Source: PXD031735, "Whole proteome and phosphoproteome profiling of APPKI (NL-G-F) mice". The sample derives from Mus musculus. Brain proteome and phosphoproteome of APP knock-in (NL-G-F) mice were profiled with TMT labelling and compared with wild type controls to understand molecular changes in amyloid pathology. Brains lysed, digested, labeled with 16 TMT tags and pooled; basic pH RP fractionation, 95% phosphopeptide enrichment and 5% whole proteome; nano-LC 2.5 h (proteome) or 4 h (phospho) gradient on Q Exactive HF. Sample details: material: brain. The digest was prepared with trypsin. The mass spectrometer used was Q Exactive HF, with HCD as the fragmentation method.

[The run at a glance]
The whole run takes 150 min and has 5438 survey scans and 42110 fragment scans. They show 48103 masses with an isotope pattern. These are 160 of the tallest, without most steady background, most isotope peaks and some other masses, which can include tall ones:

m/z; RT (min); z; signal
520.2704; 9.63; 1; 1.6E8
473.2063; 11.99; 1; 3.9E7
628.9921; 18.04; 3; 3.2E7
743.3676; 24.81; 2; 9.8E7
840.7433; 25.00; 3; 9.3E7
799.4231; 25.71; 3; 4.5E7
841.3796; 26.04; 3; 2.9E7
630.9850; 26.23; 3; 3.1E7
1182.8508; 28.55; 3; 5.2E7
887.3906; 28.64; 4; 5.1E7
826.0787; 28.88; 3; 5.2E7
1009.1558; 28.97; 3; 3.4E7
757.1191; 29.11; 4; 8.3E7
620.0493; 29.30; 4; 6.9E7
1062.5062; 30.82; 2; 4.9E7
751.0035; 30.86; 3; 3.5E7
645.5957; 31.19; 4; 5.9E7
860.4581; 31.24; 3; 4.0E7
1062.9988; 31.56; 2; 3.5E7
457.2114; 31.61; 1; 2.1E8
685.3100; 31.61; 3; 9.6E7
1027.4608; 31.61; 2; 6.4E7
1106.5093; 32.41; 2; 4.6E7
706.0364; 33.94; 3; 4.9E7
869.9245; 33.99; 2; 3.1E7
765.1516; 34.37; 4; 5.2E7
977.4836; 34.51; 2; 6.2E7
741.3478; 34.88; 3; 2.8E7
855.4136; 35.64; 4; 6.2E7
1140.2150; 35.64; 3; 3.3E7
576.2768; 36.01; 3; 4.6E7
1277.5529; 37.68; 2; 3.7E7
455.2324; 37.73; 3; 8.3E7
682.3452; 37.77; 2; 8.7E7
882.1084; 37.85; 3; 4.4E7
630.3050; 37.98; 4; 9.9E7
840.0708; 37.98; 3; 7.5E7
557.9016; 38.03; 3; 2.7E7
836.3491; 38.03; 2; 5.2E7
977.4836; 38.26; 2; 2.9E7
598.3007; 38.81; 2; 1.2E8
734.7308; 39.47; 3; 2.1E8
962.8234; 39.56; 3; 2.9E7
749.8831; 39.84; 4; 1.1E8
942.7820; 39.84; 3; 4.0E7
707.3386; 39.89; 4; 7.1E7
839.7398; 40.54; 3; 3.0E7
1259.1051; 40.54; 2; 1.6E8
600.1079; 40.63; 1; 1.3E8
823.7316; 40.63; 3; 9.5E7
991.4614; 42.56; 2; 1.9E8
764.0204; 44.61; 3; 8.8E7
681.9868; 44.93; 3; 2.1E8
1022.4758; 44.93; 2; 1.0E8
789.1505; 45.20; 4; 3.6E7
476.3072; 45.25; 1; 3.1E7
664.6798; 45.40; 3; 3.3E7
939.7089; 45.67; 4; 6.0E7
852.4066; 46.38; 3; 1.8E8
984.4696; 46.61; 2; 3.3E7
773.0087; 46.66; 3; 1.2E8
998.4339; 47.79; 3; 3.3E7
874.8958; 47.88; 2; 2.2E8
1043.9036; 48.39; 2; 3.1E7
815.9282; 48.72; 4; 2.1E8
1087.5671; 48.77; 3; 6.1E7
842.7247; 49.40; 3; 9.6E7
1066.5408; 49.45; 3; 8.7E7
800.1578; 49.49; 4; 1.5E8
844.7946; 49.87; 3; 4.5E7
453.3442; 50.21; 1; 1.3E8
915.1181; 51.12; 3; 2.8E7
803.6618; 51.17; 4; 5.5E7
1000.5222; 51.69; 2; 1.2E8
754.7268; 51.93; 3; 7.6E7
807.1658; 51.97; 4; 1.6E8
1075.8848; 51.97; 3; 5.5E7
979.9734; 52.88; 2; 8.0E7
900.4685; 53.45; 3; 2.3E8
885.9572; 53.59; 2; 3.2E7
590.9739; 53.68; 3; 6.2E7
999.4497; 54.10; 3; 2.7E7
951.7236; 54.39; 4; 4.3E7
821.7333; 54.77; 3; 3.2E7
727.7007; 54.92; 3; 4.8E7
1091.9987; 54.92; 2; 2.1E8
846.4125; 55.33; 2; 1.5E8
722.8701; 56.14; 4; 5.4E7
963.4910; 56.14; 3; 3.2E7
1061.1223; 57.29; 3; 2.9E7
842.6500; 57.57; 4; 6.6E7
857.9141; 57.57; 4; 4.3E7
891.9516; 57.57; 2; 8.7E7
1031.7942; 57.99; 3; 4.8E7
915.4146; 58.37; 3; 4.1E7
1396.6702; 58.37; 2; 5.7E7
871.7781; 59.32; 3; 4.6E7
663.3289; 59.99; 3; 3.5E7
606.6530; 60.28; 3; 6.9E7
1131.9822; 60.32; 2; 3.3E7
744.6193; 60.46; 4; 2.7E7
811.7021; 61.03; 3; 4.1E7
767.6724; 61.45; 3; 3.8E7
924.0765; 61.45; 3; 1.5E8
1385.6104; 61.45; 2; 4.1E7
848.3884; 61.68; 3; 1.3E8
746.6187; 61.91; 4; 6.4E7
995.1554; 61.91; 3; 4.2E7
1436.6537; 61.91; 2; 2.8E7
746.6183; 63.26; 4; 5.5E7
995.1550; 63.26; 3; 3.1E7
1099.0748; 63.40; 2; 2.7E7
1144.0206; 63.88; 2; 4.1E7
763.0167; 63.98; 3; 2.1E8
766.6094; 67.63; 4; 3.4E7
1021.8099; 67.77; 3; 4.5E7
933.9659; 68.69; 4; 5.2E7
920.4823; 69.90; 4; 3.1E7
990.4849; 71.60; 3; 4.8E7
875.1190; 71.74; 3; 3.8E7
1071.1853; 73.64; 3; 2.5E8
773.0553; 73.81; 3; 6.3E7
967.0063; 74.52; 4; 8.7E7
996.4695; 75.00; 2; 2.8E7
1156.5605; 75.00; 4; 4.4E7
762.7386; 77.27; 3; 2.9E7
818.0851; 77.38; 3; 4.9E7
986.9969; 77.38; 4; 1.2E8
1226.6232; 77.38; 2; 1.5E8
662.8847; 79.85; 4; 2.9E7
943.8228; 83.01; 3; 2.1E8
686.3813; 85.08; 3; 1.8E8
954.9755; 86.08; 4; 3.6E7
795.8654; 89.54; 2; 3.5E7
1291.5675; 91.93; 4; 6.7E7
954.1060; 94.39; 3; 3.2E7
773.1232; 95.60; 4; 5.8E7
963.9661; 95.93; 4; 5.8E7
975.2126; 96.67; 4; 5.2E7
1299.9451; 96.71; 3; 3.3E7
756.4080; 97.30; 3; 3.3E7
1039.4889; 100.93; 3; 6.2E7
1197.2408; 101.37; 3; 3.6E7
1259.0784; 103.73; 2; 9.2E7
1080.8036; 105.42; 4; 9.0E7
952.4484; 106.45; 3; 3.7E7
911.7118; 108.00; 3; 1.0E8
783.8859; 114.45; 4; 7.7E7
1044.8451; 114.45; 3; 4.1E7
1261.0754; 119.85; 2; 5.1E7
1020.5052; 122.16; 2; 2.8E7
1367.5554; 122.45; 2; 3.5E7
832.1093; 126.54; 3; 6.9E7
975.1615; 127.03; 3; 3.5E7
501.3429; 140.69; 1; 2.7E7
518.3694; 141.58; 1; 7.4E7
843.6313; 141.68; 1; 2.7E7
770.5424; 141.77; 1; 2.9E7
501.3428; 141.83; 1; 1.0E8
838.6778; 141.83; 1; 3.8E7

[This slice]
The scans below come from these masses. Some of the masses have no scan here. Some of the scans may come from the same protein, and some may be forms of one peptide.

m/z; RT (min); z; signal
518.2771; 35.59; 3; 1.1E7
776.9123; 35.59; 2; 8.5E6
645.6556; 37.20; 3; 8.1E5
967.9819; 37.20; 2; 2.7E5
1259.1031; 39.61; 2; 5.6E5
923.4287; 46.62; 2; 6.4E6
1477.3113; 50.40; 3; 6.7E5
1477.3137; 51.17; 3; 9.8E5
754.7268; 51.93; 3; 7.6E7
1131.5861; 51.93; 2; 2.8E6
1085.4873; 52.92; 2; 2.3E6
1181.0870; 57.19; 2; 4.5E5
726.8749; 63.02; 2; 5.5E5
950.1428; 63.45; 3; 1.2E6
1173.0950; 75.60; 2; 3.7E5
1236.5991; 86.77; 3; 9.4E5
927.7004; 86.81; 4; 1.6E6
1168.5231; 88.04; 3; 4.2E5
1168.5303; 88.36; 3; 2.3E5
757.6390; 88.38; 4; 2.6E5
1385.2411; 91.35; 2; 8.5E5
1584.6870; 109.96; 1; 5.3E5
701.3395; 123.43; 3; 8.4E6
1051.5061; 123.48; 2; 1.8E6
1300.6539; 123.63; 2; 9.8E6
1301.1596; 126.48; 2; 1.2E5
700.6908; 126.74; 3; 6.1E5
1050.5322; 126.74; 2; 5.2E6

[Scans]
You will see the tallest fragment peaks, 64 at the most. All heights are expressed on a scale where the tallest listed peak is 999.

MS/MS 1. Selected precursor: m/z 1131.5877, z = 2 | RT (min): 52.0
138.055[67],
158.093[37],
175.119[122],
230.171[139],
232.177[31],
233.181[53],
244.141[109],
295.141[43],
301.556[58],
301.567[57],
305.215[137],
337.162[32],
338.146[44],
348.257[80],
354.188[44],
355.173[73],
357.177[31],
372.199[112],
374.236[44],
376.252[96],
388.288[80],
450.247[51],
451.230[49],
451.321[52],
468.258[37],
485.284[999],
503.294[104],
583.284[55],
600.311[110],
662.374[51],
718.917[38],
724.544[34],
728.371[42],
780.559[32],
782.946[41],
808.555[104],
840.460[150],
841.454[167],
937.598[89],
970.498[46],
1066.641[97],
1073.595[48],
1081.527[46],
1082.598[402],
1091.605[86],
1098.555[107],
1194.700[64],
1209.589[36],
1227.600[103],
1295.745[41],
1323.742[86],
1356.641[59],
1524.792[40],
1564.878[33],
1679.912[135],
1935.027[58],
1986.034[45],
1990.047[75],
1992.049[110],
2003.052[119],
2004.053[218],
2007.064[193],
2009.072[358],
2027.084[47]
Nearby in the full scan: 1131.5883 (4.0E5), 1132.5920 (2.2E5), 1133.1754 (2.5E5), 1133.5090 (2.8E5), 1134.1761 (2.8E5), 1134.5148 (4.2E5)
Candidates:
1. [+304.2071]-AK[+304.2071]EEQELQDIQS[+79.9663]R 99%
Protein: Neuronal membrane glycoprotein M6-b (Gpm6b, P35803)
Fragment ions: [(175.119, "y1"), (376.252, "b1"), (808.555, "b2"), (937.598, "b3"), (1066.641, "b4"), (1194.700, "b5"), (1323.742, "b6"), (662.374, "b6^2+"), (718.917, "b7^2+"), (1564.878, "b8"), (782.946, "b8^2+"), (1679.912, "b9"), (840.460, "b9^2+"), (158.093, "y1-NH3"), (244.141, "y2-H3PO4"), (372.199, "y3-H3PO4"), (485.284, "y4-H3PO4"), (600.311, "y5-H3PO4"), (728.371, "y6-H3PO4"), (841.454, "y7-H3PO4"), (970.498, "y8-H3PO4"), (1098.555, "y9-H3PO4"), (1227.600, "y10-H3PO4"), (1356.641, "y11-H3PO4"), (348.257, "a1"), (780.559, "a2"), (1295.745, "a6"), (1082.598, "precursor-H3PO4^2+"), (357.177, "int LQD"), (305.215, "intact tag")]

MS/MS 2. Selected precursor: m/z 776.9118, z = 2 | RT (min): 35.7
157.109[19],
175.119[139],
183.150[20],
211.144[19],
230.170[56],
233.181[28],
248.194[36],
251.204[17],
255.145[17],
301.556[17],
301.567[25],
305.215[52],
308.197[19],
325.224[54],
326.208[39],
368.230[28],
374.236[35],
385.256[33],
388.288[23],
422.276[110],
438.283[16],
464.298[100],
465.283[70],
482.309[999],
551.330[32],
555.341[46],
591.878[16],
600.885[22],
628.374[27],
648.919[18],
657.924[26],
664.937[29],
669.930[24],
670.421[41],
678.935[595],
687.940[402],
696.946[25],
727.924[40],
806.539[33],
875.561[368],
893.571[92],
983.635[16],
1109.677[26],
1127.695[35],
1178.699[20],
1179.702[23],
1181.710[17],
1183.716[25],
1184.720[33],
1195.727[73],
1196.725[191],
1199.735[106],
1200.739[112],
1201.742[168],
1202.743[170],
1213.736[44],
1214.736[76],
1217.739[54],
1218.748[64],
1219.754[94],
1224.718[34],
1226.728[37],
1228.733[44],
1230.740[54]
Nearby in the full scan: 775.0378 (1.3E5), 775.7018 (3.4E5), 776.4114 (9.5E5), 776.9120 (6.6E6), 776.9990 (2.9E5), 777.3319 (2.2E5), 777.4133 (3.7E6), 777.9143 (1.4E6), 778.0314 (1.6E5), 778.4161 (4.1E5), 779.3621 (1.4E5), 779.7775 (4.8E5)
Candidates:
1. [+304.2071]-S[+79.9663]K[+304.2071]S[+79.9663]PPLR 99%
Protein: Serine/threonine-protein kinase PRP4 homolog (Prp4k, Q61136)
Fragment ions: [(175.119, "y1"), (385.256, "y3"), (482.309, "y4"), (157.109, "y1-H2O"), (368.230, "y3-NH3"), (464.298, "y4-H2O"), (465.283, "y4-NH3"), (551.330, "y5-H3PO4"), (983.635, "y6-H3PO4"), (806.539, "b2-H3PO4"), (727.924, "precursor-H3PO4^2+"), (308.197, "int PPL"), (305.215, "intact tag")]

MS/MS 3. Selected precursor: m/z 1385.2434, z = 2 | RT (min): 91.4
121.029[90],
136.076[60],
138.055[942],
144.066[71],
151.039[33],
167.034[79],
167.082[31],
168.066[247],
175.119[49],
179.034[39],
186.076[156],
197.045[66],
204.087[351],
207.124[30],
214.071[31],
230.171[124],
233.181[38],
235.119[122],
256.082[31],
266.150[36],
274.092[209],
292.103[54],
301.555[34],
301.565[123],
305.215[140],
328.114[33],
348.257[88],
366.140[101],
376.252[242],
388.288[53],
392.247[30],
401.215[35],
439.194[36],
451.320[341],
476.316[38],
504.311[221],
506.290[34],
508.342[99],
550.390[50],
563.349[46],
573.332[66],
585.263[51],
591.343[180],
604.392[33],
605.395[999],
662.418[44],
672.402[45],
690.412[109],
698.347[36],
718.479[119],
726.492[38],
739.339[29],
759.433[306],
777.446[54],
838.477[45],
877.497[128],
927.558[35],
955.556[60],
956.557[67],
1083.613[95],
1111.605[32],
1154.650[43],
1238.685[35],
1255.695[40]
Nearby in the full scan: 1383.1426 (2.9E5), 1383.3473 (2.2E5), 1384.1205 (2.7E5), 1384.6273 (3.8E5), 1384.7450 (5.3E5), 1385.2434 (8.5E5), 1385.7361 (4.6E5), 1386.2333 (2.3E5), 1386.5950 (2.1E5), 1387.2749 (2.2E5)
Candidates:
1. [+304.2071]-AQSVS[+79.9663]PVQATPSGGSAQLLPGK[+304.2071] selected as M+1 95%
Protein: Protein capicua homolog (Cic, Q924A2)
Fragment ions: [(451.320, "y1"), (508.342, "y2"), (605.395, "y3"), (718.479, "y4"), (376.252, "b1"), (504.311, "b2"), (591.343, "b3"), (690.412, "b4"), (573.332, "b3-H2O"), (672.402, "b4-H2O"), (759.433, "b5-H3PO4"), (955.556, "b7-H3PO4"), (1083.613, "b8-H3PO4"), (1154.650, "b9-H3PO4"), (1255.695, "b10-H3PO4"), (348.257, "a1"), (476.316, "a2"), (563.349, "a3"), (662.418, "a4"), (305.215, "intact tag"), (956.557, "b7-H3PO4 13C")]

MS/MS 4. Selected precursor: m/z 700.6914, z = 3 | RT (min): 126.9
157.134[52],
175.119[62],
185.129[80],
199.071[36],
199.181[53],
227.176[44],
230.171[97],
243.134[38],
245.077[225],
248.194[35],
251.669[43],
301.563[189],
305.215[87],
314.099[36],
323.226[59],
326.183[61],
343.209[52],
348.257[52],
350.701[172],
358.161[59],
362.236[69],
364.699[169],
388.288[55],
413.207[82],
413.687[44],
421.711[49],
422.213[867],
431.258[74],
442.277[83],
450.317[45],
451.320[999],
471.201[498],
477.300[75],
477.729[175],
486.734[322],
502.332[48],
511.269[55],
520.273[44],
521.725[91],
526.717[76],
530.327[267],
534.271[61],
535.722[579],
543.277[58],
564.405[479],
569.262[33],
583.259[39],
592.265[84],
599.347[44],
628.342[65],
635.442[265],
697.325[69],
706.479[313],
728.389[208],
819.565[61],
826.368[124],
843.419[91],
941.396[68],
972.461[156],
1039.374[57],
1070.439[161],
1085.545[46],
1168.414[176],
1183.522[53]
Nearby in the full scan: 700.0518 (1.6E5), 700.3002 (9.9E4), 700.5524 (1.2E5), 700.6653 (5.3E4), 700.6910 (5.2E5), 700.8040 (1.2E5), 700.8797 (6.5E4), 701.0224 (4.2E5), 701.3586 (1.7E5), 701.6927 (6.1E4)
Candidates:
1. [+304.2071]-GS[+79.9663]VS[+79.9663]EDELIAAIK[+304.2071] 99%
Protein: Reticulon-1 (Rtn1, Q8K0T0)
Fragment ions: [(451.320, "y1"), (564.405, "y2"), (635.442, "y3"), (706.479, "y4"), (819.565, "y5"), (362.236, "b1"), (1039.374, "b6"), (1168.414, "b7"), (431.258, "b2-H3PO4"), (530.327, "b3-H3PO4"), (697.325, "b4-H3PO4"), (826.368, "b5-H3PO4"), (941.396, "b6-H3PO4"), (1070.439, "b7-H3PO4"), (1183.522, "b8-H3PO4"), (358.161, "int DEL"), (305.215, "intact tag")]

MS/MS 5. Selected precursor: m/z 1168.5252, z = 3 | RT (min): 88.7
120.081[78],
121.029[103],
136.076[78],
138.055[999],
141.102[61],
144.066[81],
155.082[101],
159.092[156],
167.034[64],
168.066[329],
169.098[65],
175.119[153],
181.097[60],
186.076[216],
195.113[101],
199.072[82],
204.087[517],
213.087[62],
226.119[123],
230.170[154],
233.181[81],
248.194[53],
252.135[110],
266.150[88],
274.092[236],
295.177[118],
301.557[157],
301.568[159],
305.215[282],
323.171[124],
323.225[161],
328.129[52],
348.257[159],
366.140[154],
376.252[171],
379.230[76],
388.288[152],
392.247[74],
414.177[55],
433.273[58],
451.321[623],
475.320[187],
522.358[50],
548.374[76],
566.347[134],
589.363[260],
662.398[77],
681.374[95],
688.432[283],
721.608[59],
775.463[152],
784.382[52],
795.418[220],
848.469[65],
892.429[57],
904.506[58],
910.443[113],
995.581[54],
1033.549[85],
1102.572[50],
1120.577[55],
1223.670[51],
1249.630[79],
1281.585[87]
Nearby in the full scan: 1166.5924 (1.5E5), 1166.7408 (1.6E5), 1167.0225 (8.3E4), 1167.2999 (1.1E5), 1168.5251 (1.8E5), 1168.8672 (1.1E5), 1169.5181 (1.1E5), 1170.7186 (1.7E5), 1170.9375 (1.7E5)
Candidates:
1. [+304.2071]-AVNVSEESEWTENS[+79.9663]FQGGQEDGGDDK[+304.2071] selected as M+1 55%
2. [+304.2071]-AVNVSEESEWT[+79.9663]ENSFQGGQEDGGDDK[+304.2071] selected as M+1 45%
Protein: Protein phosphatase 1E (Ppm1e, Q80TL0)
Fragment ions (top candidate): [(451.321, "y1"), (566.347, "y2"), (681.374, "y3"), (795.418, "y5"), (910.443, "y6"), (1281.585, "y10"), (376.252, "b1"), (475.320, "b2"), (589.363, "b3"), (688.432, "b4"), (775.463, "b5"), (904.506, "b6"), (1033.549, "b7"), (1120.577, "b8"), (1249.630, "b9"), (892.429, "y6-H2O"), (1102.572, "b8-H2O"), (348.257, "a1"), (120.081, "immonium F"), (159.092, "immonium W"), (305.215, "intact tag")]

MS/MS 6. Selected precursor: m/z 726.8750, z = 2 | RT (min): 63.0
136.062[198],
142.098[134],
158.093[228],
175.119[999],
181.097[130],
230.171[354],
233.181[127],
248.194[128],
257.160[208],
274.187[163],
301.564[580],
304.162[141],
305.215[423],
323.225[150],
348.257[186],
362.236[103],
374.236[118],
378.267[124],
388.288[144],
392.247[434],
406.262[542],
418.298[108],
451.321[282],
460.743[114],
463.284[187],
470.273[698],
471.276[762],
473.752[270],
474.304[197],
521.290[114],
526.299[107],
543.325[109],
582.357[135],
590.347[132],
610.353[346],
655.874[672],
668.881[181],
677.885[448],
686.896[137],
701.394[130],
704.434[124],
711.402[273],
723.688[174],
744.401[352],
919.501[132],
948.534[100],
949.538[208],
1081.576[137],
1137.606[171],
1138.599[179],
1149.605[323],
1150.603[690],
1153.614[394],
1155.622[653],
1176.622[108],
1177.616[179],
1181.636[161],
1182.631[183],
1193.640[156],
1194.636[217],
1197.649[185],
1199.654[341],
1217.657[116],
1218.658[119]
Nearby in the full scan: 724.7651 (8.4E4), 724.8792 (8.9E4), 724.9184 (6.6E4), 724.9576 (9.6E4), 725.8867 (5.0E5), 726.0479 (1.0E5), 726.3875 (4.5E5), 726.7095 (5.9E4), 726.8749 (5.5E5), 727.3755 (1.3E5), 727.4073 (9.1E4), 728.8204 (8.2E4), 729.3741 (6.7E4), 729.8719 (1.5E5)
Candidates:
1. [+304.2071]-SAFTTS[+79.9663]TVVR 85%
2. [+304.2071]-SAFTT[+79.9663]STVVR 10%
Protein: Metabotropic glutamate receptor 5 (Grm5, Q3UVX5)
Fragment ions (top candidate): [(175.119, "y1"), (274.187, "y2"), (474.304, "y4"), (392.247, "b1"), (463.284, "b2"), (610.353, "b3"), (711.402, "b4"), (158.093, "y1-NH3"), (257.160, "y2-NH3"), (543.325, "y5-H3PO4"), (1081.576, "b8-H3PO4"), (582.357, "a3"), (677.885, "precursor-H3PO4^2+"), (305.215, "intact tag")]

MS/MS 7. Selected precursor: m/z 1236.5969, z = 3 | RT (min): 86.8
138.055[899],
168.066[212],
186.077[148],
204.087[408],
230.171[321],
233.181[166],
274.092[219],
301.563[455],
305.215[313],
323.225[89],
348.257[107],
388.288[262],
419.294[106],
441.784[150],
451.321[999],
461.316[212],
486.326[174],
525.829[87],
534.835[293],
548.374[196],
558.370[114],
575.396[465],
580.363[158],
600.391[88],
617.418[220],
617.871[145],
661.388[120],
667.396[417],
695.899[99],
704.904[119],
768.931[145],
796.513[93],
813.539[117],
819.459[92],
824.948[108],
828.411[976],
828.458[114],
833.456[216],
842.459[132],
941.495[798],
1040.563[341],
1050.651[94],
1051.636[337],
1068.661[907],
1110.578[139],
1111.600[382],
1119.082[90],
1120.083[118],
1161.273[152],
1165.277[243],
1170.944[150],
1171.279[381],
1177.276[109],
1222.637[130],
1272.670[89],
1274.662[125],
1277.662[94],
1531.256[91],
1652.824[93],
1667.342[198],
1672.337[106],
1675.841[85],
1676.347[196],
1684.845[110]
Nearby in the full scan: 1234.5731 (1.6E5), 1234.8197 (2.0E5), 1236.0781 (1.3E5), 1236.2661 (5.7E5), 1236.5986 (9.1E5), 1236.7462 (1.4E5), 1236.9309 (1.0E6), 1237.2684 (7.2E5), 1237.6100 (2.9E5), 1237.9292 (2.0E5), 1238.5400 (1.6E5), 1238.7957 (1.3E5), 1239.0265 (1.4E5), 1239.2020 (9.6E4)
Candidates:
1. [+304.2071]-RRPVS[+79.9663]VSPSSSQEIS[+79.9663]ENQYAVIC[+57.0215]SEK[+304.2071] selected as M+2 35%
2. [+304.2071]-RRPVSVS[+79.9663]PSSSQEIS[+79.9663]EN[+0.9840]QYAVIC[+57.0215]SEK[+304.2071] selected as M+1 30%
3. [+304.2071]-RRPVSVS[+79.9663]PSSSQEIS[+79.9663]ENQ[+0.9840]YAVIC[+57.0215]SEK[+304.2071] selected as M+1 10%
4. [+304.2071]-RRPVSVS[+79.9663]PSSSQEIS[+79.9663]ENQYAVIC[+57.0215]SEK[+304.2071] selected as M+2 10%
5. none of these 15%
Protein: Syntaxin-binding protein 5 (Stxbp5, Q8K400), if the peptide is right
Fragment ions (top candidate): [(451.321, "y1"), (580.363, "y2"), (667.396, "y3"), (461.316, "b1"), (617.418, "b2"), (813.539, "b4"), (600.391, "b2-NH3"), (796.513, "b4-NH3"), (441.784, "b5-H3PO4^2+"), (1068.661, "b7-H3PO4"), (534.835, "b7-H3PO4^2+"), (842.459, "b13-H3PO4^2+"), (305.215, "intact tag")]

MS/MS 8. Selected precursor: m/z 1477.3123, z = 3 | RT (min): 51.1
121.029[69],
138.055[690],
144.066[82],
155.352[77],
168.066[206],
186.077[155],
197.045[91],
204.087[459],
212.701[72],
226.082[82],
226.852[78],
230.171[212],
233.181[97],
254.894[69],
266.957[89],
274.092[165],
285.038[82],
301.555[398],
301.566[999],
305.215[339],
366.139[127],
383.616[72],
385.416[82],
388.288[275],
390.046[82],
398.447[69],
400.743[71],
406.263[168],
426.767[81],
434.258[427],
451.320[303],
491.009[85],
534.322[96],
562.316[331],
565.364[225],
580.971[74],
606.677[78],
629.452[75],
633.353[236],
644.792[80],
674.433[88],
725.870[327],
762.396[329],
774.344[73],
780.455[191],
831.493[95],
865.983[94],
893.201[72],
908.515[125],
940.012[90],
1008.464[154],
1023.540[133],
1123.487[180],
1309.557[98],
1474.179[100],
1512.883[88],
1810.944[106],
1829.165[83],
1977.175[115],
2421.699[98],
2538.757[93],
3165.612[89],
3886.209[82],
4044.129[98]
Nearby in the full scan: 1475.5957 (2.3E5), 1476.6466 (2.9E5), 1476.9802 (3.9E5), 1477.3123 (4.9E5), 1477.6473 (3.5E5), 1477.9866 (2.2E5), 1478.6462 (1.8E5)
Candidates:
1. [+304.2071]-EQAEMDDADNS[+79.9663]EK[+304.2071]SVNEENGEVS[+79.9663]EDQSQNK[+304.2071] selected as M+2 20%
2. [+304.2071]-EQAEMDDADNSEK[+304.2071]S[+79.9663]VNEENGEVS[+79.9663]EDQSQNK[+304.2071] selected as M+2 20%
3. [+304.2071]-EQAEMDDADNS[+79.9663]EK[+304.2071]SVNEEN[+0.9840]GEVS[+79.9663]EDQSQNK[+304.2071] selected as M+1 20%
4. [+304.2071]-EQAEMDDADNS[+79.9663]EK[+304.2071]S[+79.9663]VNEENGEVSEDQSQNK[+304.2071] selected as M+2 20%
5. none of these 20%
Protein: Serine/threonine-protein kinase PRP4 homolog (Prp4k, Q61136), if the peptide is right
Fragment ions (top candidate): [(451.320, "y1"), (565.364, "y2"), (780.455, "y4"), (908.515, "y5"), (1023.540, "y6"), (774.344, "y10^2+"), (434.258, "b1"), (562.316, "b2"), (633.353, "b3"), (762.396, "b4"), (1008.464, "b6"), (1123.487, "b7"), (1309.557, "b9"), (406.263, "a1"), (534.322, "a2"), (305.215, "intact tag")]

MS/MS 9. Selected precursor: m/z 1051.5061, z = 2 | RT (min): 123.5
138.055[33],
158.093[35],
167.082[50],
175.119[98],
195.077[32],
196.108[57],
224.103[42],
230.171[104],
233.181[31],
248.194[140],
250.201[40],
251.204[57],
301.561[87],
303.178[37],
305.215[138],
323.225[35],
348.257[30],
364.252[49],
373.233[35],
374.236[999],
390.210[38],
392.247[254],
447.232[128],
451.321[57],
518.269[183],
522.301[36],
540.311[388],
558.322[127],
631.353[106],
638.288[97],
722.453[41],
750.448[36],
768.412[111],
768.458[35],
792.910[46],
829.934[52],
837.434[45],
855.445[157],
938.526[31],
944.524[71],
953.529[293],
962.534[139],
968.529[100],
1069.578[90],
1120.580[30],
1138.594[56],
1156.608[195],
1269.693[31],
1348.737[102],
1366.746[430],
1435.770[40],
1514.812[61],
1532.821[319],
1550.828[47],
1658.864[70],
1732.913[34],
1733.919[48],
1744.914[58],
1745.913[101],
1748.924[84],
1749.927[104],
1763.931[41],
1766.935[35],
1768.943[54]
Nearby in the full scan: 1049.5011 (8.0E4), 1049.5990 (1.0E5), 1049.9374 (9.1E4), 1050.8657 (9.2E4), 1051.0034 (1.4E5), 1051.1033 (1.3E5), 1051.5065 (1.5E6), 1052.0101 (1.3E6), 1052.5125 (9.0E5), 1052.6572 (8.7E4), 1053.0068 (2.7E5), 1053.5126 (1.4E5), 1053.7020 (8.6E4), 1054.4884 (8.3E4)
Candidates:
1. [+304.2071]-S[+79.9663]PS[+79.9663]PISTLSHLAGSAGR 95%
Protein: Metabotropic glutamate receptor 5 (Grm5, Q3UVX5)
Fragment ions: [(175.119, "y1"), (303.178, "y3"), (390.210, "y4"), (447.232, "y5"), (518.269, "y6"), (631.353, "y7"), (768.412, "y8"), (855.445, "y9"), (968.529, "y10"), (1069.578, "y11"), (1156.608, "y12"), (1269.693, "y13"), (1366.746, "y14"), (158.093, "y1-NH3"), (837.434, "y9-H2O"), (1138.594, "y12-H2O"), (1348.737, "y14-H2O"), (1435.770, "y15-H3PO4"), (1532.821, "y16-H3PO4"), (638.288, "b3-H3PO4"), (305.215, "intact tag")]

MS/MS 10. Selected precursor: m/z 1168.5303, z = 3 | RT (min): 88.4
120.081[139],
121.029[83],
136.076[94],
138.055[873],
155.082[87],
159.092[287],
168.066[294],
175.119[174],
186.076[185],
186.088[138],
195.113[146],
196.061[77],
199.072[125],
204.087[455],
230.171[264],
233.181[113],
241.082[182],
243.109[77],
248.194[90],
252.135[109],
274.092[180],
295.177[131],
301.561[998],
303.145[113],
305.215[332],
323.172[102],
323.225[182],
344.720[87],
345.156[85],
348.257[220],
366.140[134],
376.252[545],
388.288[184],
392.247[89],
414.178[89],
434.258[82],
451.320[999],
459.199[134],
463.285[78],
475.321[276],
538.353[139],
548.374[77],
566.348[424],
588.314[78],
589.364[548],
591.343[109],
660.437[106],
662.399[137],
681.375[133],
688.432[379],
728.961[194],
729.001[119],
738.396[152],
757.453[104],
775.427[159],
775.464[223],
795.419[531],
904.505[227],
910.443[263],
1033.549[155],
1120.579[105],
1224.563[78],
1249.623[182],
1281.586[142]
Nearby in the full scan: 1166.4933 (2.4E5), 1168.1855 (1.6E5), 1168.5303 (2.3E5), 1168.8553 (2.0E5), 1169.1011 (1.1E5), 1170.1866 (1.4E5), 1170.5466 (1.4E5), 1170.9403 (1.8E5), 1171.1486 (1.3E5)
Candidates:
1. [+304.2071]-AVNVSEESEWTENS[+79.9663]FQGGQEDGGDDK[+304.2071] selected as M+1 50%
2. [+304.2071]-AVNVSEESEWT[+79.9663]ENSFQGGQEDGGDDK[+304.2071] selected as M+1 40%
3. none of these 10%
Protein: Protein phosphatase 1E (Ppm1e, Q80TL0)
Fragment ions (top candidate): [(451.320, "y1"), (566.348, "y2"), (681.375, "y3"), (738.396, "y4"), (795.419, "y5"), (910.443, "y6"), (1224.563, "y9"), (1281.586, "y10"), (376.252, "b1"), (475.321, "b2"), (589.364, "b3"), (688.432, "b4"), (775.464, "b5"), (904.505, "b6"), (1033.549, "b7"), (1120.579, "b8"), (1249.623, "b9"), (757.453, "b5-H2O"), (348.257, "a1"), (660.437, "a4"), (186.088, "int QG"), (243.109, "int QGG"), (120.081, "immonium F"), (159.092, "immonium W"), (305.215, "intact tag")]

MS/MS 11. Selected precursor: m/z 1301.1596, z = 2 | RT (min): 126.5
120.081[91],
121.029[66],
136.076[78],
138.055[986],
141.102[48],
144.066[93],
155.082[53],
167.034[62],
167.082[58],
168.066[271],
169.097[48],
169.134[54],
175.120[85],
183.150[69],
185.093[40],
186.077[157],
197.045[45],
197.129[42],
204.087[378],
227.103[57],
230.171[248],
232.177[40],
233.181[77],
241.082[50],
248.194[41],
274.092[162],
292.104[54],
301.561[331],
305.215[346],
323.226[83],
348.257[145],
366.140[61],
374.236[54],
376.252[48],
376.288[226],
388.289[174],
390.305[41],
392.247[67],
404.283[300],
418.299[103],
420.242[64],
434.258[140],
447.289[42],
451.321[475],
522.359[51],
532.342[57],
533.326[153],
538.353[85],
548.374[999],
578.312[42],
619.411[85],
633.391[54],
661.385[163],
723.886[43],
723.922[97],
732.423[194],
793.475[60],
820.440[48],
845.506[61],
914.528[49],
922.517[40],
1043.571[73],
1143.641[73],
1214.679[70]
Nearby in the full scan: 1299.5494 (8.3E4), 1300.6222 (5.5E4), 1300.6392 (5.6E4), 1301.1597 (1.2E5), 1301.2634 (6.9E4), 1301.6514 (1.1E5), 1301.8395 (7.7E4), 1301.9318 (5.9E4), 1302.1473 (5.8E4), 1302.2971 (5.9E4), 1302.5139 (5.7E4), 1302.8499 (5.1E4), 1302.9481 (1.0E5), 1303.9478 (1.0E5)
Candidates:
1. [+304.2071]-VEQALS[+79.9663]EVAS[+79.9663]SLQSSAPK[+304.2071] selected as M+2 45%
2. [+304.2071]-VEQALS[+79.9663]EVASS[+79.9663]LQSSAPK[+304.2071] selected as M+2 35%
3. [+304.2071]-VEQALSEVAS[+79.9663]S[+79.9663]LQSSAPK[+304.2071] selected as M+2 10%
4. [+304.2071]-VEQALS[+79.9663]EVAS[+79.9663]SLQ[+0.9840]SSAPK[+304.2071] selected as M+1 5%
Protein: Tetratricopeptide repeat protein 7B (Ttc7b, E9Q6P5)
Fragment ions (top candidate): [(451.321, "y1"), (548.374, "y2"), (619.411, "y3"), (793.475, "y5"), (404.283, "b1"), (533.326, "b2"), (661.385, "b3"), (732.423, "b4"), (845.506, "b5"), (914.528, "b6-H3PO4"), (1043.571, "b7-H3PO4"), (376.288, "a1"), (633.391, "a3"), (305.215, "intact tag")]

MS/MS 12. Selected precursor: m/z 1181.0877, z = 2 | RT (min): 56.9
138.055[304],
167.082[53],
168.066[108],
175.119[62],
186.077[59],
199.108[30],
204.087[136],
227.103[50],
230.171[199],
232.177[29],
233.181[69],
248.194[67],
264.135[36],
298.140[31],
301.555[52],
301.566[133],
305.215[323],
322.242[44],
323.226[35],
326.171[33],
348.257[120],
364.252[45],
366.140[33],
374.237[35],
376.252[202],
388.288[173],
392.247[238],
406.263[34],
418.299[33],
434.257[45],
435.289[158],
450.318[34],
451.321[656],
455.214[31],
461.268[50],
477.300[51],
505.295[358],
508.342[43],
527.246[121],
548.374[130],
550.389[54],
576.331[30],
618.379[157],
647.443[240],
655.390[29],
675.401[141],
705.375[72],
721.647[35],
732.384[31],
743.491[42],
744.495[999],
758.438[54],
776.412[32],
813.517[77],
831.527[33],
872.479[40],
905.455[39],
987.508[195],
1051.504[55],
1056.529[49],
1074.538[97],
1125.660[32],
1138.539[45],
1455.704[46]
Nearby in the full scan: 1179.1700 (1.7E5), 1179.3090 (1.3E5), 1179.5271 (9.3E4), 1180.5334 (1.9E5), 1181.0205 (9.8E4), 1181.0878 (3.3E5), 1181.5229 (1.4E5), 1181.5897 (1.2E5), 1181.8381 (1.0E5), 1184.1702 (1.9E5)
Candidates:
1. [+304.2071]-AELGM[+15.9949]NDSPSQS[+79.9663]PPVK[+304.2071] 45%
2. [+304.2071]-AELGM[+15.9949]NDSPS[+79.9663]QSPPVK[+304.2071] 45%
3. [+304.2071]-AELGM[+15.9949]NDS[+79.9663]PSQSPPVK[+304.2071] 5%
Protein: Acetyl-coenzyme A synthetase, cytoplasmic (Acss2, Q9QXG4)
Fragment ions (top candidate): [(451.321, "y1"), (550.389, "y2"), (647.443, "y3"), (744.495, "y4"), (376.252, "b1"), (505.295, "b2"), (618.379, "b3"), (675.401, "b4"), (1051.504, "b7"), (1138.539, "b8"), (813.517, "y5-H3PO4"), (1125.660, "y8-H3PO4"), (758.438, "b5-CH4SO"), (872.479, "b6-CH4SO"), (987.508, "b7-CH4SO"), (1074.538, "b8-CH4SO"), (348.257, "a1"), (477.300, "a2"), (305.215, "intact tag")]

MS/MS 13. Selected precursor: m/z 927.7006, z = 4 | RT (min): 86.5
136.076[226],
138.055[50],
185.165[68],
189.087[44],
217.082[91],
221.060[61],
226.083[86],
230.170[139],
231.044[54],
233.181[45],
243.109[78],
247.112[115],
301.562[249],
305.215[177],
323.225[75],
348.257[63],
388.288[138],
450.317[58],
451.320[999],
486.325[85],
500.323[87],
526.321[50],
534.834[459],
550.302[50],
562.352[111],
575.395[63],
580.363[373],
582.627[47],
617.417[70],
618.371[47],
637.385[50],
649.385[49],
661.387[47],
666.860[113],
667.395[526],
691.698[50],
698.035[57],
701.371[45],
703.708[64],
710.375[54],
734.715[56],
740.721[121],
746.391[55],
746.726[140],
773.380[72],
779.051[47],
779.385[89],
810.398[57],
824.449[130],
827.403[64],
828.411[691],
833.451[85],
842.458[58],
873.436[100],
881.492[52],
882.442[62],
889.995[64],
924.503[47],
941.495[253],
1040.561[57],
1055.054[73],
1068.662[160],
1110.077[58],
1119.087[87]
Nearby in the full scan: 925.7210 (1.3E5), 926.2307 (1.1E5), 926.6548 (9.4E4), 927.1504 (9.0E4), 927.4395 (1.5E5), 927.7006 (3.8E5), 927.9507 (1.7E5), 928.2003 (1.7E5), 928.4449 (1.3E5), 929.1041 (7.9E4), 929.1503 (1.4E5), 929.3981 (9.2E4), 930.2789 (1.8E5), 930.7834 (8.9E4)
Candidates:
1. [+304.2071]-RRPVSVS[+79.9663]PS[+79.9663]SSQEISENQYAVIC[+57.0215]SEK[+304.2071] selected as M+2 55%
2. [+304.2071]-RRPVSVS[+79.9663]PSS[+79.9663]SQEISEN[+0.9840]QYAVIC[+57.0215]SEK[+304.2071] selected as M+1 15%
3. [+304.2071]-RRPVSVS[+79.9663]PSS[+79.9663]SQEISENQYAVIC[+57.0215]SEK[+304.2071] selected as M+2 10%
4. none of these 20%
Protein: Syntaxin-binding protein 5 (Stxbp5, Q8K400), if the peptide is right
Fragment ions (top candidate): [(451.320, "y1"), (580.363, "y2"), (667.395, "y3"), (701.371, "y9^2+"), (617.417, "b2"), (500.323, "b6^2+"), (562.352, "y2-H2O"), (649.385, "y3-H2O"), (810.398, "y4-NH3"), (1068.662, "b7-H3PO4"), (534.834, "b7-H3PO4^2+"), (666.860, "b9-H3PO4^2+"), (710.375, "b10-H3PO4^2+"), (882.442, "b13-H3PO4^2+"), (189.087, "int SE-CO"), (217.082, "int SE"), (243.109, "int NQ"), (136.076, "immonium Y"), (305.215, "intact tag")]

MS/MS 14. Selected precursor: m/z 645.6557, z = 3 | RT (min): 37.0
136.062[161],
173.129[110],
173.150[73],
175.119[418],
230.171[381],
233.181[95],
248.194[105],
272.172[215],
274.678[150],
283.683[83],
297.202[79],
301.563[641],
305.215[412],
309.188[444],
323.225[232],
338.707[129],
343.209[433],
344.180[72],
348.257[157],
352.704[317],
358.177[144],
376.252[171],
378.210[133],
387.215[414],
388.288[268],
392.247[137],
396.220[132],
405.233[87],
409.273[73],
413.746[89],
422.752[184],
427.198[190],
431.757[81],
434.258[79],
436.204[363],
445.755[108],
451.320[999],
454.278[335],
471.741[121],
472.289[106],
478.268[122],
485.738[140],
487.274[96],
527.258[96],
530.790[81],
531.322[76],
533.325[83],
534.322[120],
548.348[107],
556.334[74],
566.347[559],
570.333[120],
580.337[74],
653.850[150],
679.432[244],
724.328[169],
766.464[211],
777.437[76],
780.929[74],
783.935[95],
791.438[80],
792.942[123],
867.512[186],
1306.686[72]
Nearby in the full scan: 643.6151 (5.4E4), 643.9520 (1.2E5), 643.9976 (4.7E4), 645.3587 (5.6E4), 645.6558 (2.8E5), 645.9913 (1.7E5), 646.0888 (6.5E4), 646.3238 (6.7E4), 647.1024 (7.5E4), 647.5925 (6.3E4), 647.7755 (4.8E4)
Candidates:
1. [+304.2071]-SRS[+79.9663]SS[+79.9663]VTSIDK[+304.2071] 90%
Protein: Syntaxin-binding protein 5 (Stxbp5, Q8K400)
Fragment ions: [(451.320, "y1"), (566.347, "y2"), (679.432, "y3"), (766.464, "y4"), (867.512, "y5"), (434.258, "y5^2+"), (392.247, "b1"), (548.348, "b2"), (274.678, "b2^2+"), (358.177, "b3^2+"), (531.322, "b2-NH3"), (309.188, "b3-H3PO4^2+"), (352.704, "b4-H3PO4^2+"), (436.204, "b5-H3PO4^2+"), (485.738, "b6-H3PO4^2+"), (305.215, "intact tag")]

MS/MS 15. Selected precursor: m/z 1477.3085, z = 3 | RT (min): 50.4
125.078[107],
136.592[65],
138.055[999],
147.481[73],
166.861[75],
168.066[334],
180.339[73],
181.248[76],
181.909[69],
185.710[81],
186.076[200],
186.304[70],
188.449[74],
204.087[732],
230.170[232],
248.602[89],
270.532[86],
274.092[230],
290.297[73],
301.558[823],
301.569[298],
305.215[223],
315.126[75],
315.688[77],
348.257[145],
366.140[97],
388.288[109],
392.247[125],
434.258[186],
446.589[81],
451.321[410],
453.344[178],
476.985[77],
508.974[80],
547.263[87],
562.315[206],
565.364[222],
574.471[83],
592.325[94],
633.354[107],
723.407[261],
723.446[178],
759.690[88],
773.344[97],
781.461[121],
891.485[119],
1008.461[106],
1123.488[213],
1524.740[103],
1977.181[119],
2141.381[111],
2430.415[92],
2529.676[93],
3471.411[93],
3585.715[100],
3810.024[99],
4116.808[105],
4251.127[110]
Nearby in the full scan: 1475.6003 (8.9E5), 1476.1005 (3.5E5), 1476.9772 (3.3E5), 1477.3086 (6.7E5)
Candidates:
1. [+304.2071]-EQAEMDDADNS[+79.9663]EK[+304.2071]S[+79.9663]VNEEN[+0.9840]GEVSEDQSQNK[+304.2071] selected as M+1 60%
2. [+304.2071]-EQAEMDDADN[+0.9840]S[+79.9663]EK[+304.2071]S[+79.9663]VNEENGEVSEDQSQNK[+304.2071] selected as M+1 10%
3. [+304.2071]-EQAEMDDADNS[+79.9663]EK[+304.2071]S[+79.9663]VN[+0.9840]EENGEVSEDQSQNK[+304.2071] selected as M+1 10%
4. none of these 20%
Protein: Serine/threonine-protein kinase PRP4 homolog (Prp4k, Q61136), if the peptide is right
Fragment ions (top candidate): [(451.321, "y1"), (565.364, "y2"), (1524.740, "y11"), (434.258, "b1"), (562.315, "b2"), (633.354, "b3"), (1008.461, "b6"), (1123.488, "b7"), (891.485, "y5-NH3"), (305.215, "intact tag")]

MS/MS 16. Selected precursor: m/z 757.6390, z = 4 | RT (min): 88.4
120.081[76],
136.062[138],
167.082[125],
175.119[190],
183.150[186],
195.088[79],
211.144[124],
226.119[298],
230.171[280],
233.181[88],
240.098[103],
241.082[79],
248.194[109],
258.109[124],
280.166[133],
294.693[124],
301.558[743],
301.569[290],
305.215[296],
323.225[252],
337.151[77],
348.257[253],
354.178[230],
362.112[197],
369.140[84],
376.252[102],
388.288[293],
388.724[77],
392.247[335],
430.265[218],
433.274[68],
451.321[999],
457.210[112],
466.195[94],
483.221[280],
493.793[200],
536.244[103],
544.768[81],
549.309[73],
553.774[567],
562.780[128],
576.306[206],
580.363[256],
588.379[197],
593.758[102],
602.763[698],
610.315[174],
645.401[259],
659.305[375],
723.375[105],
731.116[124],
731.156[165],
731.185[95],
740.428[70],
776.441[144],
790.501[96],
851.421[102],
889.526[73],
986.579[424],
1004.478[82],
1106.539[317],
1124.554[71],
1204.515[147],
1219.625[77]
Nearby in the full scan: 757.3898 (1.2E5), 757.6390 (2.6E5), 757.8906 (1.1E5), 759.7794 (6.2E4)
Candidates:
1. [+304.2071]-SRSESS[+79.9663]ADIPQQELQPLMGHK[+304.2071] selected as M+1 40%
2. [+304.2071]-SRSES[+79.9663]SADIPQQELQPLMGHK[+304.2071] selected as M+1 35%
3. [+304.2071]-SRS[+79.9663]ESSADIPQQELQPLMGHK[+304.2071] selected as M+1 20%
Protein: Sodium/hydrogen exchanger 5 (Slc9a5, B2RXE2)
Fragment ions (top candidate): [(451.321, "y1"), (588.379, "y2"), (294.693, "y2^2+"), (645.401, "y3"), (776.441, "y4"), (388.724, "y4^2+"), (889.526, "y5"), (986.579, "y6"), (493.793, "y6^2+"), (392.247, "b1"), (1204.515, "b8"), (602.763, "b8^2+"), (659.305, "b9^2+"), (549.309, "y7-NH3^2+"), (536.244, "b7-H2O^2+"), (1106.539, "b8-H3PO4"), (553.774, "b8-H3PO4^2+"), (593.758, "b8-H2O^2+"), (1219.625, "b9-H3PO4"), (610.315, "b9-H3PO4^2+"), (851.421, "b13-H3PO4^2+"), (183.150, "int IP-CO"), (195.088, "int GH"), (211.144, "int IP"), (226.119, "int PQ"), (240.098, "int QE-H2O"), (258.109, "int QE"), (354.178, "int PQQ"), (483.221, "int PQQE"), (305.215, "intact tag")]

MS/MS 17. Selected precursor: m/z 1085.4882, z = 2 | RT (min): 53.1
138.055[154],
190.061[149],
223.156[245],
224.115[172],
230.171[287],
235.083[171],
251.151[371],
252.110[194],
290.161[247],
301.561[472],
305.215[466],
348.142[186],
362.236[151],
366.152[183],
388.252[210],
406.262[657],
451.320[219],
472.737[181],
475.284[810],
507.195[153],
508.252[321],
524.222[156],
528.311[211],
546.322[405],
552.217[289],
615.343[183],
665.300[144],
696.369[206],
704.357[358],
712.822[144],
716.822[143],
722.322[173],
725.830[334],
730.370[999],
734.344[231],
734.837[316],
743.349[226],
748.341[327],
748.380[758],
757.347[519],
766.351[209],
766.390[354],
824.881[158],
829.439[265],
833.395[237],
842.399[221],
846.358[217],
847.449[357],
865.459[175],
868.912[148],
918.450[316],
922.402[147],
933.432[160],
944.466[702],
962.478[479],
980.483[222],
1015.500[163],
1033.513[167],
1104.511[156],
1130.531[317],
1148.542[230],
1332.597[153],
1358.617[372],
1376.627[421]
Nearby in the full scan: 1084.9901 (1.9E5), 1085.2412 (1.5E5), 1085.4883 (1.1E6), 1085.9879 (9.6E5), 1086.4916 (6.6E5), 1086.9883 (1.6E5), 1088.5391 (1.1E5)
Candidates:
1. [+304.2071]-TS[+79.9663]ASDVDADNNHLGAEVA 85%
2. [+304.2071]-T[+79.9663]SASDVDADNNHLGAEVA 10%
Protein: Semaphorin-4A (Sema4a, Q62178)
Fragment ions (top candidate): [(696.369, "y7"), (406.262, "b1"), (846.358, "b5"), (475.284, "b2-H3PO4"), (546.322, "b3-H3PO4"), (748.380, "b5-H3PO4"), (847.449, "b6-H3PO4"), (962.478, "b7-H3PO4"), (1033.513, "b8-H3PO4"), (1148.542, "b9-H3PO4"), (1376.627, "b11-H3PO4"), (757.347, "b12-H3PO4^2+"), (842.399, "b14-H3PO4^2+"), (366.152, "int NNH"), (305.215, "intact tag")]

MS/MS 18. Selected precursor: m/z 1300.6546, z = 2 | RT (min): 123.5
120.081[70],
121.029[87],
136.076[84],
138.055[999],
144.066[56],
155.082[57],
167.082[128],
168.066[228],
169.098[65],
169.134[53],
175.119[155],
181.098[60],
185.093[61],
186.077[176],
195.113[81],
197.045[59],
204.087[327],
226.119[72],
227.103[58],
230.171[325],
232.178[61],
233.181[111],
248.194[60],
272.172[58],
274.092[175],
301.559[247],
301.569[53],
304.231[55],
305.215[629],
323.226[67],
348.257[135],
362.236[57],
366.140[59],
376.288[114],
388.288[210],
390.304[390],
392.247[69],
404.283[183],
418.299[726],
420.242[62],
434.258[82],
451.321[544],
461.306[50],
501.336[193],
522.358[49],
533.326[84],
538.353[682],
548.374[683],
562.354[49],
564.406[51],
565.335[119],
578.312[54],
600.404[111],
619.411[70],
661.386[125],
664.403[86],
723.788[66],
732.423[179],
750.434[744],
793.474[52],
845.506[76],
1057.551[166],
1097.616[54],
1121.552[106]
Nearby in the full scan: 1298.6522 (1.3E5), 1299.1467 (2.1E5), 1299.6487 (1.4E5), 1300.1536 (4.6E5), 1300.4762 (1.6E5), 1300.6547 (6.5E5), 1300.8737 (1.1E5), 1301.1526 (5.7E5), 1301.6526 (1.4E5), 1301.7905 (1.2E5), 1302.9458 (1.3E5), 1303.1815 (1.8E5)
Candidates:
1. [+304.2071]-VEQALS[+79.9663]EVAS[+79.9663]SLQSSAPK[+304.2071] selected as M+1 40%
2. [+304.2071]-VEQALS[+79.9663]EVASS[+79.9663]LQSSAPK[+304.2071] selected as M+1 25%
3. [+304.2071]-VEQALSEVAS[+79.9663]S[+79.9663]LQSSAPK[+304.2071] selected as M+1 15%
4. none of these 20%
Protein: Tetratricopeptide repeat protein 7B (Ttc7b, E9Q6P5), if the peptide is right
Fragment ions (top candidate): [(451.321, "y1"), (548.374, "y2"), (619.411, "y3"), (793.474, "y5"), (404.283, "b1"), (533.326, "b2"), (661.386, "b3"), (732.423, "b4"), (845.506, "b5"), (376.288, "a1"), (305.215, "intact tag")]

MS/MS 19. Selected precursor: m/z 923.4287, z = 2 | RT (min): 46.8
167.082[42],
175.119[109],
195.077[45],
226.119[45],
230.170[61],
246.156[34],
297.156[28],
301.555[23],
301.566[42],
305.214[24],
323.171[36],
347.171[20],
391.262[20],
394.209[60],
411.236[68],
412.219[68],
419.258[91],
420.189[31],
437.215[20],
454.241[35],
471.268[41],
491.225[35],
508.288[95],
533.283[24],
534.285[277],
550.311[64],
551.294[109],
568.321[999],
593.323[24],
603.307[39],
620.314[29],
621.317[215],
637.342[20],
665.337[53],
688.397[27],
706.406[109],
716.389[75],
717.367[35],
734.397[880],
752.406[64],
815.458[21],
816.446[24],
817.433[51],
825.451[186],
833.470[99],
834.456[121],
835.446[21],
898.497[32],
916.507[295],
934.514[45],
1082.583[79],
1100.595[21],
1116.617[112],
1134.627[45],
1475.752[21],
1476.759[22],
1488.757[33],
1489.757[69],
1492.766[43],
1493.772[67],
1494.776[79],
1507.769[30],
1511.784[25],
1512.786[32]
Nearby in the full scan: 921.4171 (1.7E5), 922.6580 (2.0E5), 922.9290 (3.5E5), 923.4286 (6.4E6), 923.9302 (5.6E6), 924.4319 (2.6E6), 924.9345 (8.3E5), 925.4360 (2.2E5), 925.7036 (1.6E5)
Candidates:
1. [+304.2071]-NDSIVT[+79.9663]PS[+79.9663]PPQAR 75%
2. [+304.2071]-NDS[+79.9663]IVTPS[+79.9663]PPQAR 20%
Protein: Mitochondrial fission factor (Mff, Q6PCP5)
Fragment ions (top candidate): [(175.119, "y1"), (246.156, "y2"), (471.268, "y4"), (568.321, "y5"), (419.258, "b1"), (534.285, "b2"), (621.317, "b3"), (734.397, "b4"), (833.470, "b5"), (454.241, "y4-NH3"), (551.294, "y5-NH3"), (637.342, "y6-H3PO4"), (603.307, "b3-H2O"), (716.389, "b4-H2O"), (815.458, "b5-H2O"), (816.446, "b5-NH3"), (916.507, "b6-H3PO4"), (391.262, "a1"), (593.323, "a3"), (706.406, "a4"), (226.119, "int PQ"), (297.156, "int PQA"), (323.171, "int PPQ"), (394.209, "int PPQA"), (491.225, "int IVT[+79.9663]P"), (305.214, "intact tag")]

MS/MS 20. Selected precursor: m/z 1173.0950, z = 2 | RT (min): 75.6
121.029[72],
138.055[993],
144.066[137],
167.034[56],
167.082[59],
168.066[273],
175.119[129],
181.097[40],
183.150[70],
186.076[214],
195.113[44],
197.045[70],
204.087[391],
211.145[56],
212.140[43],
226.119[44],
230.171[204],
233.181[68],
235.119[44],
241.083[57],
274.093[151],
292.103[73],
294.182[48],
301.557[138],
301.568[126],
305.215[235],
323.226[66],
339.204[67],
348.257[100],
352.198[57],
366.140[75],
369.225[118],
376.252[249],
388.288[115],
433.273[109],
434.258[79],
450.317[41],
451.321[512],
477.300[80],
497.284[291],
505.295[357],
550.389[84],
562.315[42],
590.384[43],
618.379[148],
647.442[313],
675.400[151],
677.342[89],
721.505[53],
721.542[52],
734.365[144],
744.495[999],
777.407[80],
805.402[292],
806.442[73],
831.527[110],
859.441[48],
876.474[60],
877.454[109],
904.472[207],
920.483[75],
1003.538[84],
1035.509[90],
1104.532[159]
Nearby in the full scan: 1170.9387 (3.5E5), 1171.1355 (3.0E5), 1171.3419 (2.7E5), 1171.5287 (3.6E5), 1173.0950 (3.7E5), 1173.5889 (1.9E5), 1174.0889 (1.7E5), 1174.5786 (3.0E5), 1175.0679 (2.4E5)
Candidates:
1. [+304.2071]-AELGMNDS[+79.9663]PSQSPPVK[+304.2071] 90%
2. [+304.2071]-AELGMNDSPS[+79.9663]QSPPVK[+304.2071] 5%
Protein: Acetyl-coenzyme A synthetase, cytoplasmic (Acss2, Q9QXG4)
Fragment ions (top candidate): [(451.321, "y1"), (550.389, "y2"), (647.442, "y3"), (744.495, "y4"), (831.527, "y5"), (376.252, "b1"), (505.295, "b2"), (618.379, "b3"), (675.400, "b4"), (806.442, "b5"), (920.483, "b6"), (1035.509, "b7"), (1104.532, "b8-H3PO4"), (348.257, "a1"), (477.300, "a2"), (590.384, "a3"), (294.182, "int PPV"), (305.215, "intact tag")]

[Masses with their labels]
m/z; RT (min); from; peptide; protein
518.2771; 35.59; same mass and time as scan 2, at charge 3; [+304.2071]-S[+79.9663]K[+304.2071]S[+79.9663]PPLR; Prp4k
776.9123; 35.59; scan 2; [+304.2071]-S[+79.9663]K[+304.2071]S[+79.9663]PPLR; Prp4k
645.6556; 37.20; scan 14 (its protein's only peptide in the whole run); [+304.2071]-SRS[+79.9663]SS[+79.9663]VTSIDK[+304.2071]; Stxbp5 (rests on one peptide)
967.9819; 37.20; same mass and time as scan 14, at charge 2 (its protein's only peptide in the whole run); [+304.2071]-SRS[+79.9663]SS[+79.9663]VTSIDK[+304.2071]; Stxbp5 (rests on one peptide)
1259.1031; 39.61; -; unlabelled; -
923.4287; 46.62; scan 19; [+304.2071]-NDSIVT[+79.9663]PS[+79.9663]PPQAR (site uncertain); Mff
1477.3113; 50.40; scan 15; [+304.2071]-EQAEMDDADNS[+79.9663]EK[+304.2071]S[+79.9663]VNEEN[+0.9840]GEVSEDQSQNK[+304.2071] selected as M+1 (uncertain); Prp4k, if the peptide is right
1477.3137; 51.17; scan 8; [+304.2071]-EQAEMDDADNS[+79.9663]EK[+304.2071]SVNEENGEVS[+79.9663]EDQSQNK[+304.2071] selected as M+2 (only a guess); Prp4k, if the peptide is right
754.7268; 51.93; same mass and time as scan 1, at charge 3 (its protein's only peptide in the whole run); [+304.2071]-AK[+304.2071]EEQELQDIQS[+79.9663]R; Gpm6b (rests on one peptide)
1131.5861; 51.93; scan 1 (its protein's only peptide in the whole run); [+304.2071]-AK[+304.2071]EEQELQDIQS[+79.9663]R; Gpm6b (rests on one peptide)
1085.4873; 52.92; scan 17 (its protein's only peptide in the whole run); [+304.2071]-TS[+79.9663]ASDVDADNNHLGAEVA (site uncertain); Sema4a (rests on one peptide)
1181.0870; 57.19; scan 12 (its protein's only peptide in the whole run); [+304.2071]-AELGM[+15.9949]NDSPSQS[+79.9663]PPVK[+304.2071] (site uncertain); Acss2 (rests on one peptide)
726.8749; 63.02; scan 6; [+304.2071]-SAFTTS[+79.9663]TVVR (site uncertain); Grm5
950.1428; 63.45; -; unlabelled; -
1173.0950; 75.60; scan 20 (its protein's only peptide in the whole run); [+304.2071]-AELGMNDS[+79.9663]PSQSPPVK[+304.2071] (site uncertain); Acss2 (rests on one peptide)
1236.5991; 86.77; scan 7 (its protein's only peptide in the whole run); [+304.2071]-RRPVS[+79.9663]VSPSSSQEIS[+79.9663]ENQYAVIC[+57.0215]SEK[+304.2071] selected as M+2 (only a guess); Stxbp5, if the peptide is right (rests on one peptide)
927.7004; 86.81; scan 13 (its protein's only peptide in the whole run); [+304.2071]-RRPVSVS[+79.9663]PS[+79.9663]SSQEISENQYAVIC[+57.0215]SEK[+304.2071] selected as M+2 (uncertain); Stxbp5, if the peptide is right (rests on one peptide)
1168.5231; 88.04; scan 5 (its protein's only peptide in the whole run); [+304.2071]-AVNVSEESEWTENS[+79.9663]FQGGQEDGGDDK[+304.2071] selected as M+1 (site uncertain); Ppm1e (rests on one peptide)
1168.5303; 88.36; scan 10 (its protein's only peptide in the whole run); [+304.2071]-AVNVSEESEWTENS[+79.9663]FQGGQEDGGDDK[+304.2071] selected as M+1 (site uncertain); Ppm1e (rests on one peptide)
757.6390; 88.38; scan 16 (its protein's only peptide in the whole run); [+304.2071]-SRSESS[+79.9663]ADIPQQELQPLMGHK[+304.2071] selected as M+1 (site uncertain); Slc9a5 (rests on one peptide)
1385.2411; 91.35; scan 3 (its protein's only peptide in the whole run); [+304.2071]-AQSVS[+79.9663]PVQATPSGGSAQLLPGK[+304.2071] selected as M+1; Cic (rests on one peptide)
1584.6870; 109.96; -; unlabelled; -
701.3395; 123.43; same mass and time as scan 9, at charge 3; [+304.2071]-S[+79.9663]PS[+79.9663]PISTLSHLAGSAGR; Grm5
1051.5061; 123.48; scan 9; [+304.2071]-S[+79.9663]PS[+79.9663]PISTLSHLAGSAGR; Grm5
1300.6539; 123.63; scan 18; [+304.2071]-VEQALS[+79.9663]EVAS[+79.9663]SLQSSAPK[+304.2071] selected as M+1 (only a guess); Ttc7b, if the peptide is right
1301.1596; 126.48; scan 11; [+304.2071]-VEQALS[+79.9663]EVAS[+79.9663]SLQSSAPK[+304.2071] selected as M+2 (modification uncertain); Ttc7b
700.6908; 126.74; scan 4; [+304.2071]-GS[+79.9663]VS[+79.9663]EDELIAAIK[+304.2071]; Rtn1
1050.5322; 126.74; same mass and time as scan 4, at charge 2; [+304.2071]-GS[+79.9663]VS[+79.9663]EDELIAAIK[+304.2071]; Rtn1

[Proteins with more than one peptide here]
- Scans 6 and 9: 2 peptides of Metabotropic glutamate receptor 5 (Grm5, Q3UVX5). These scans cover residues 834-843 and 1014-1030 of its 1203 residues.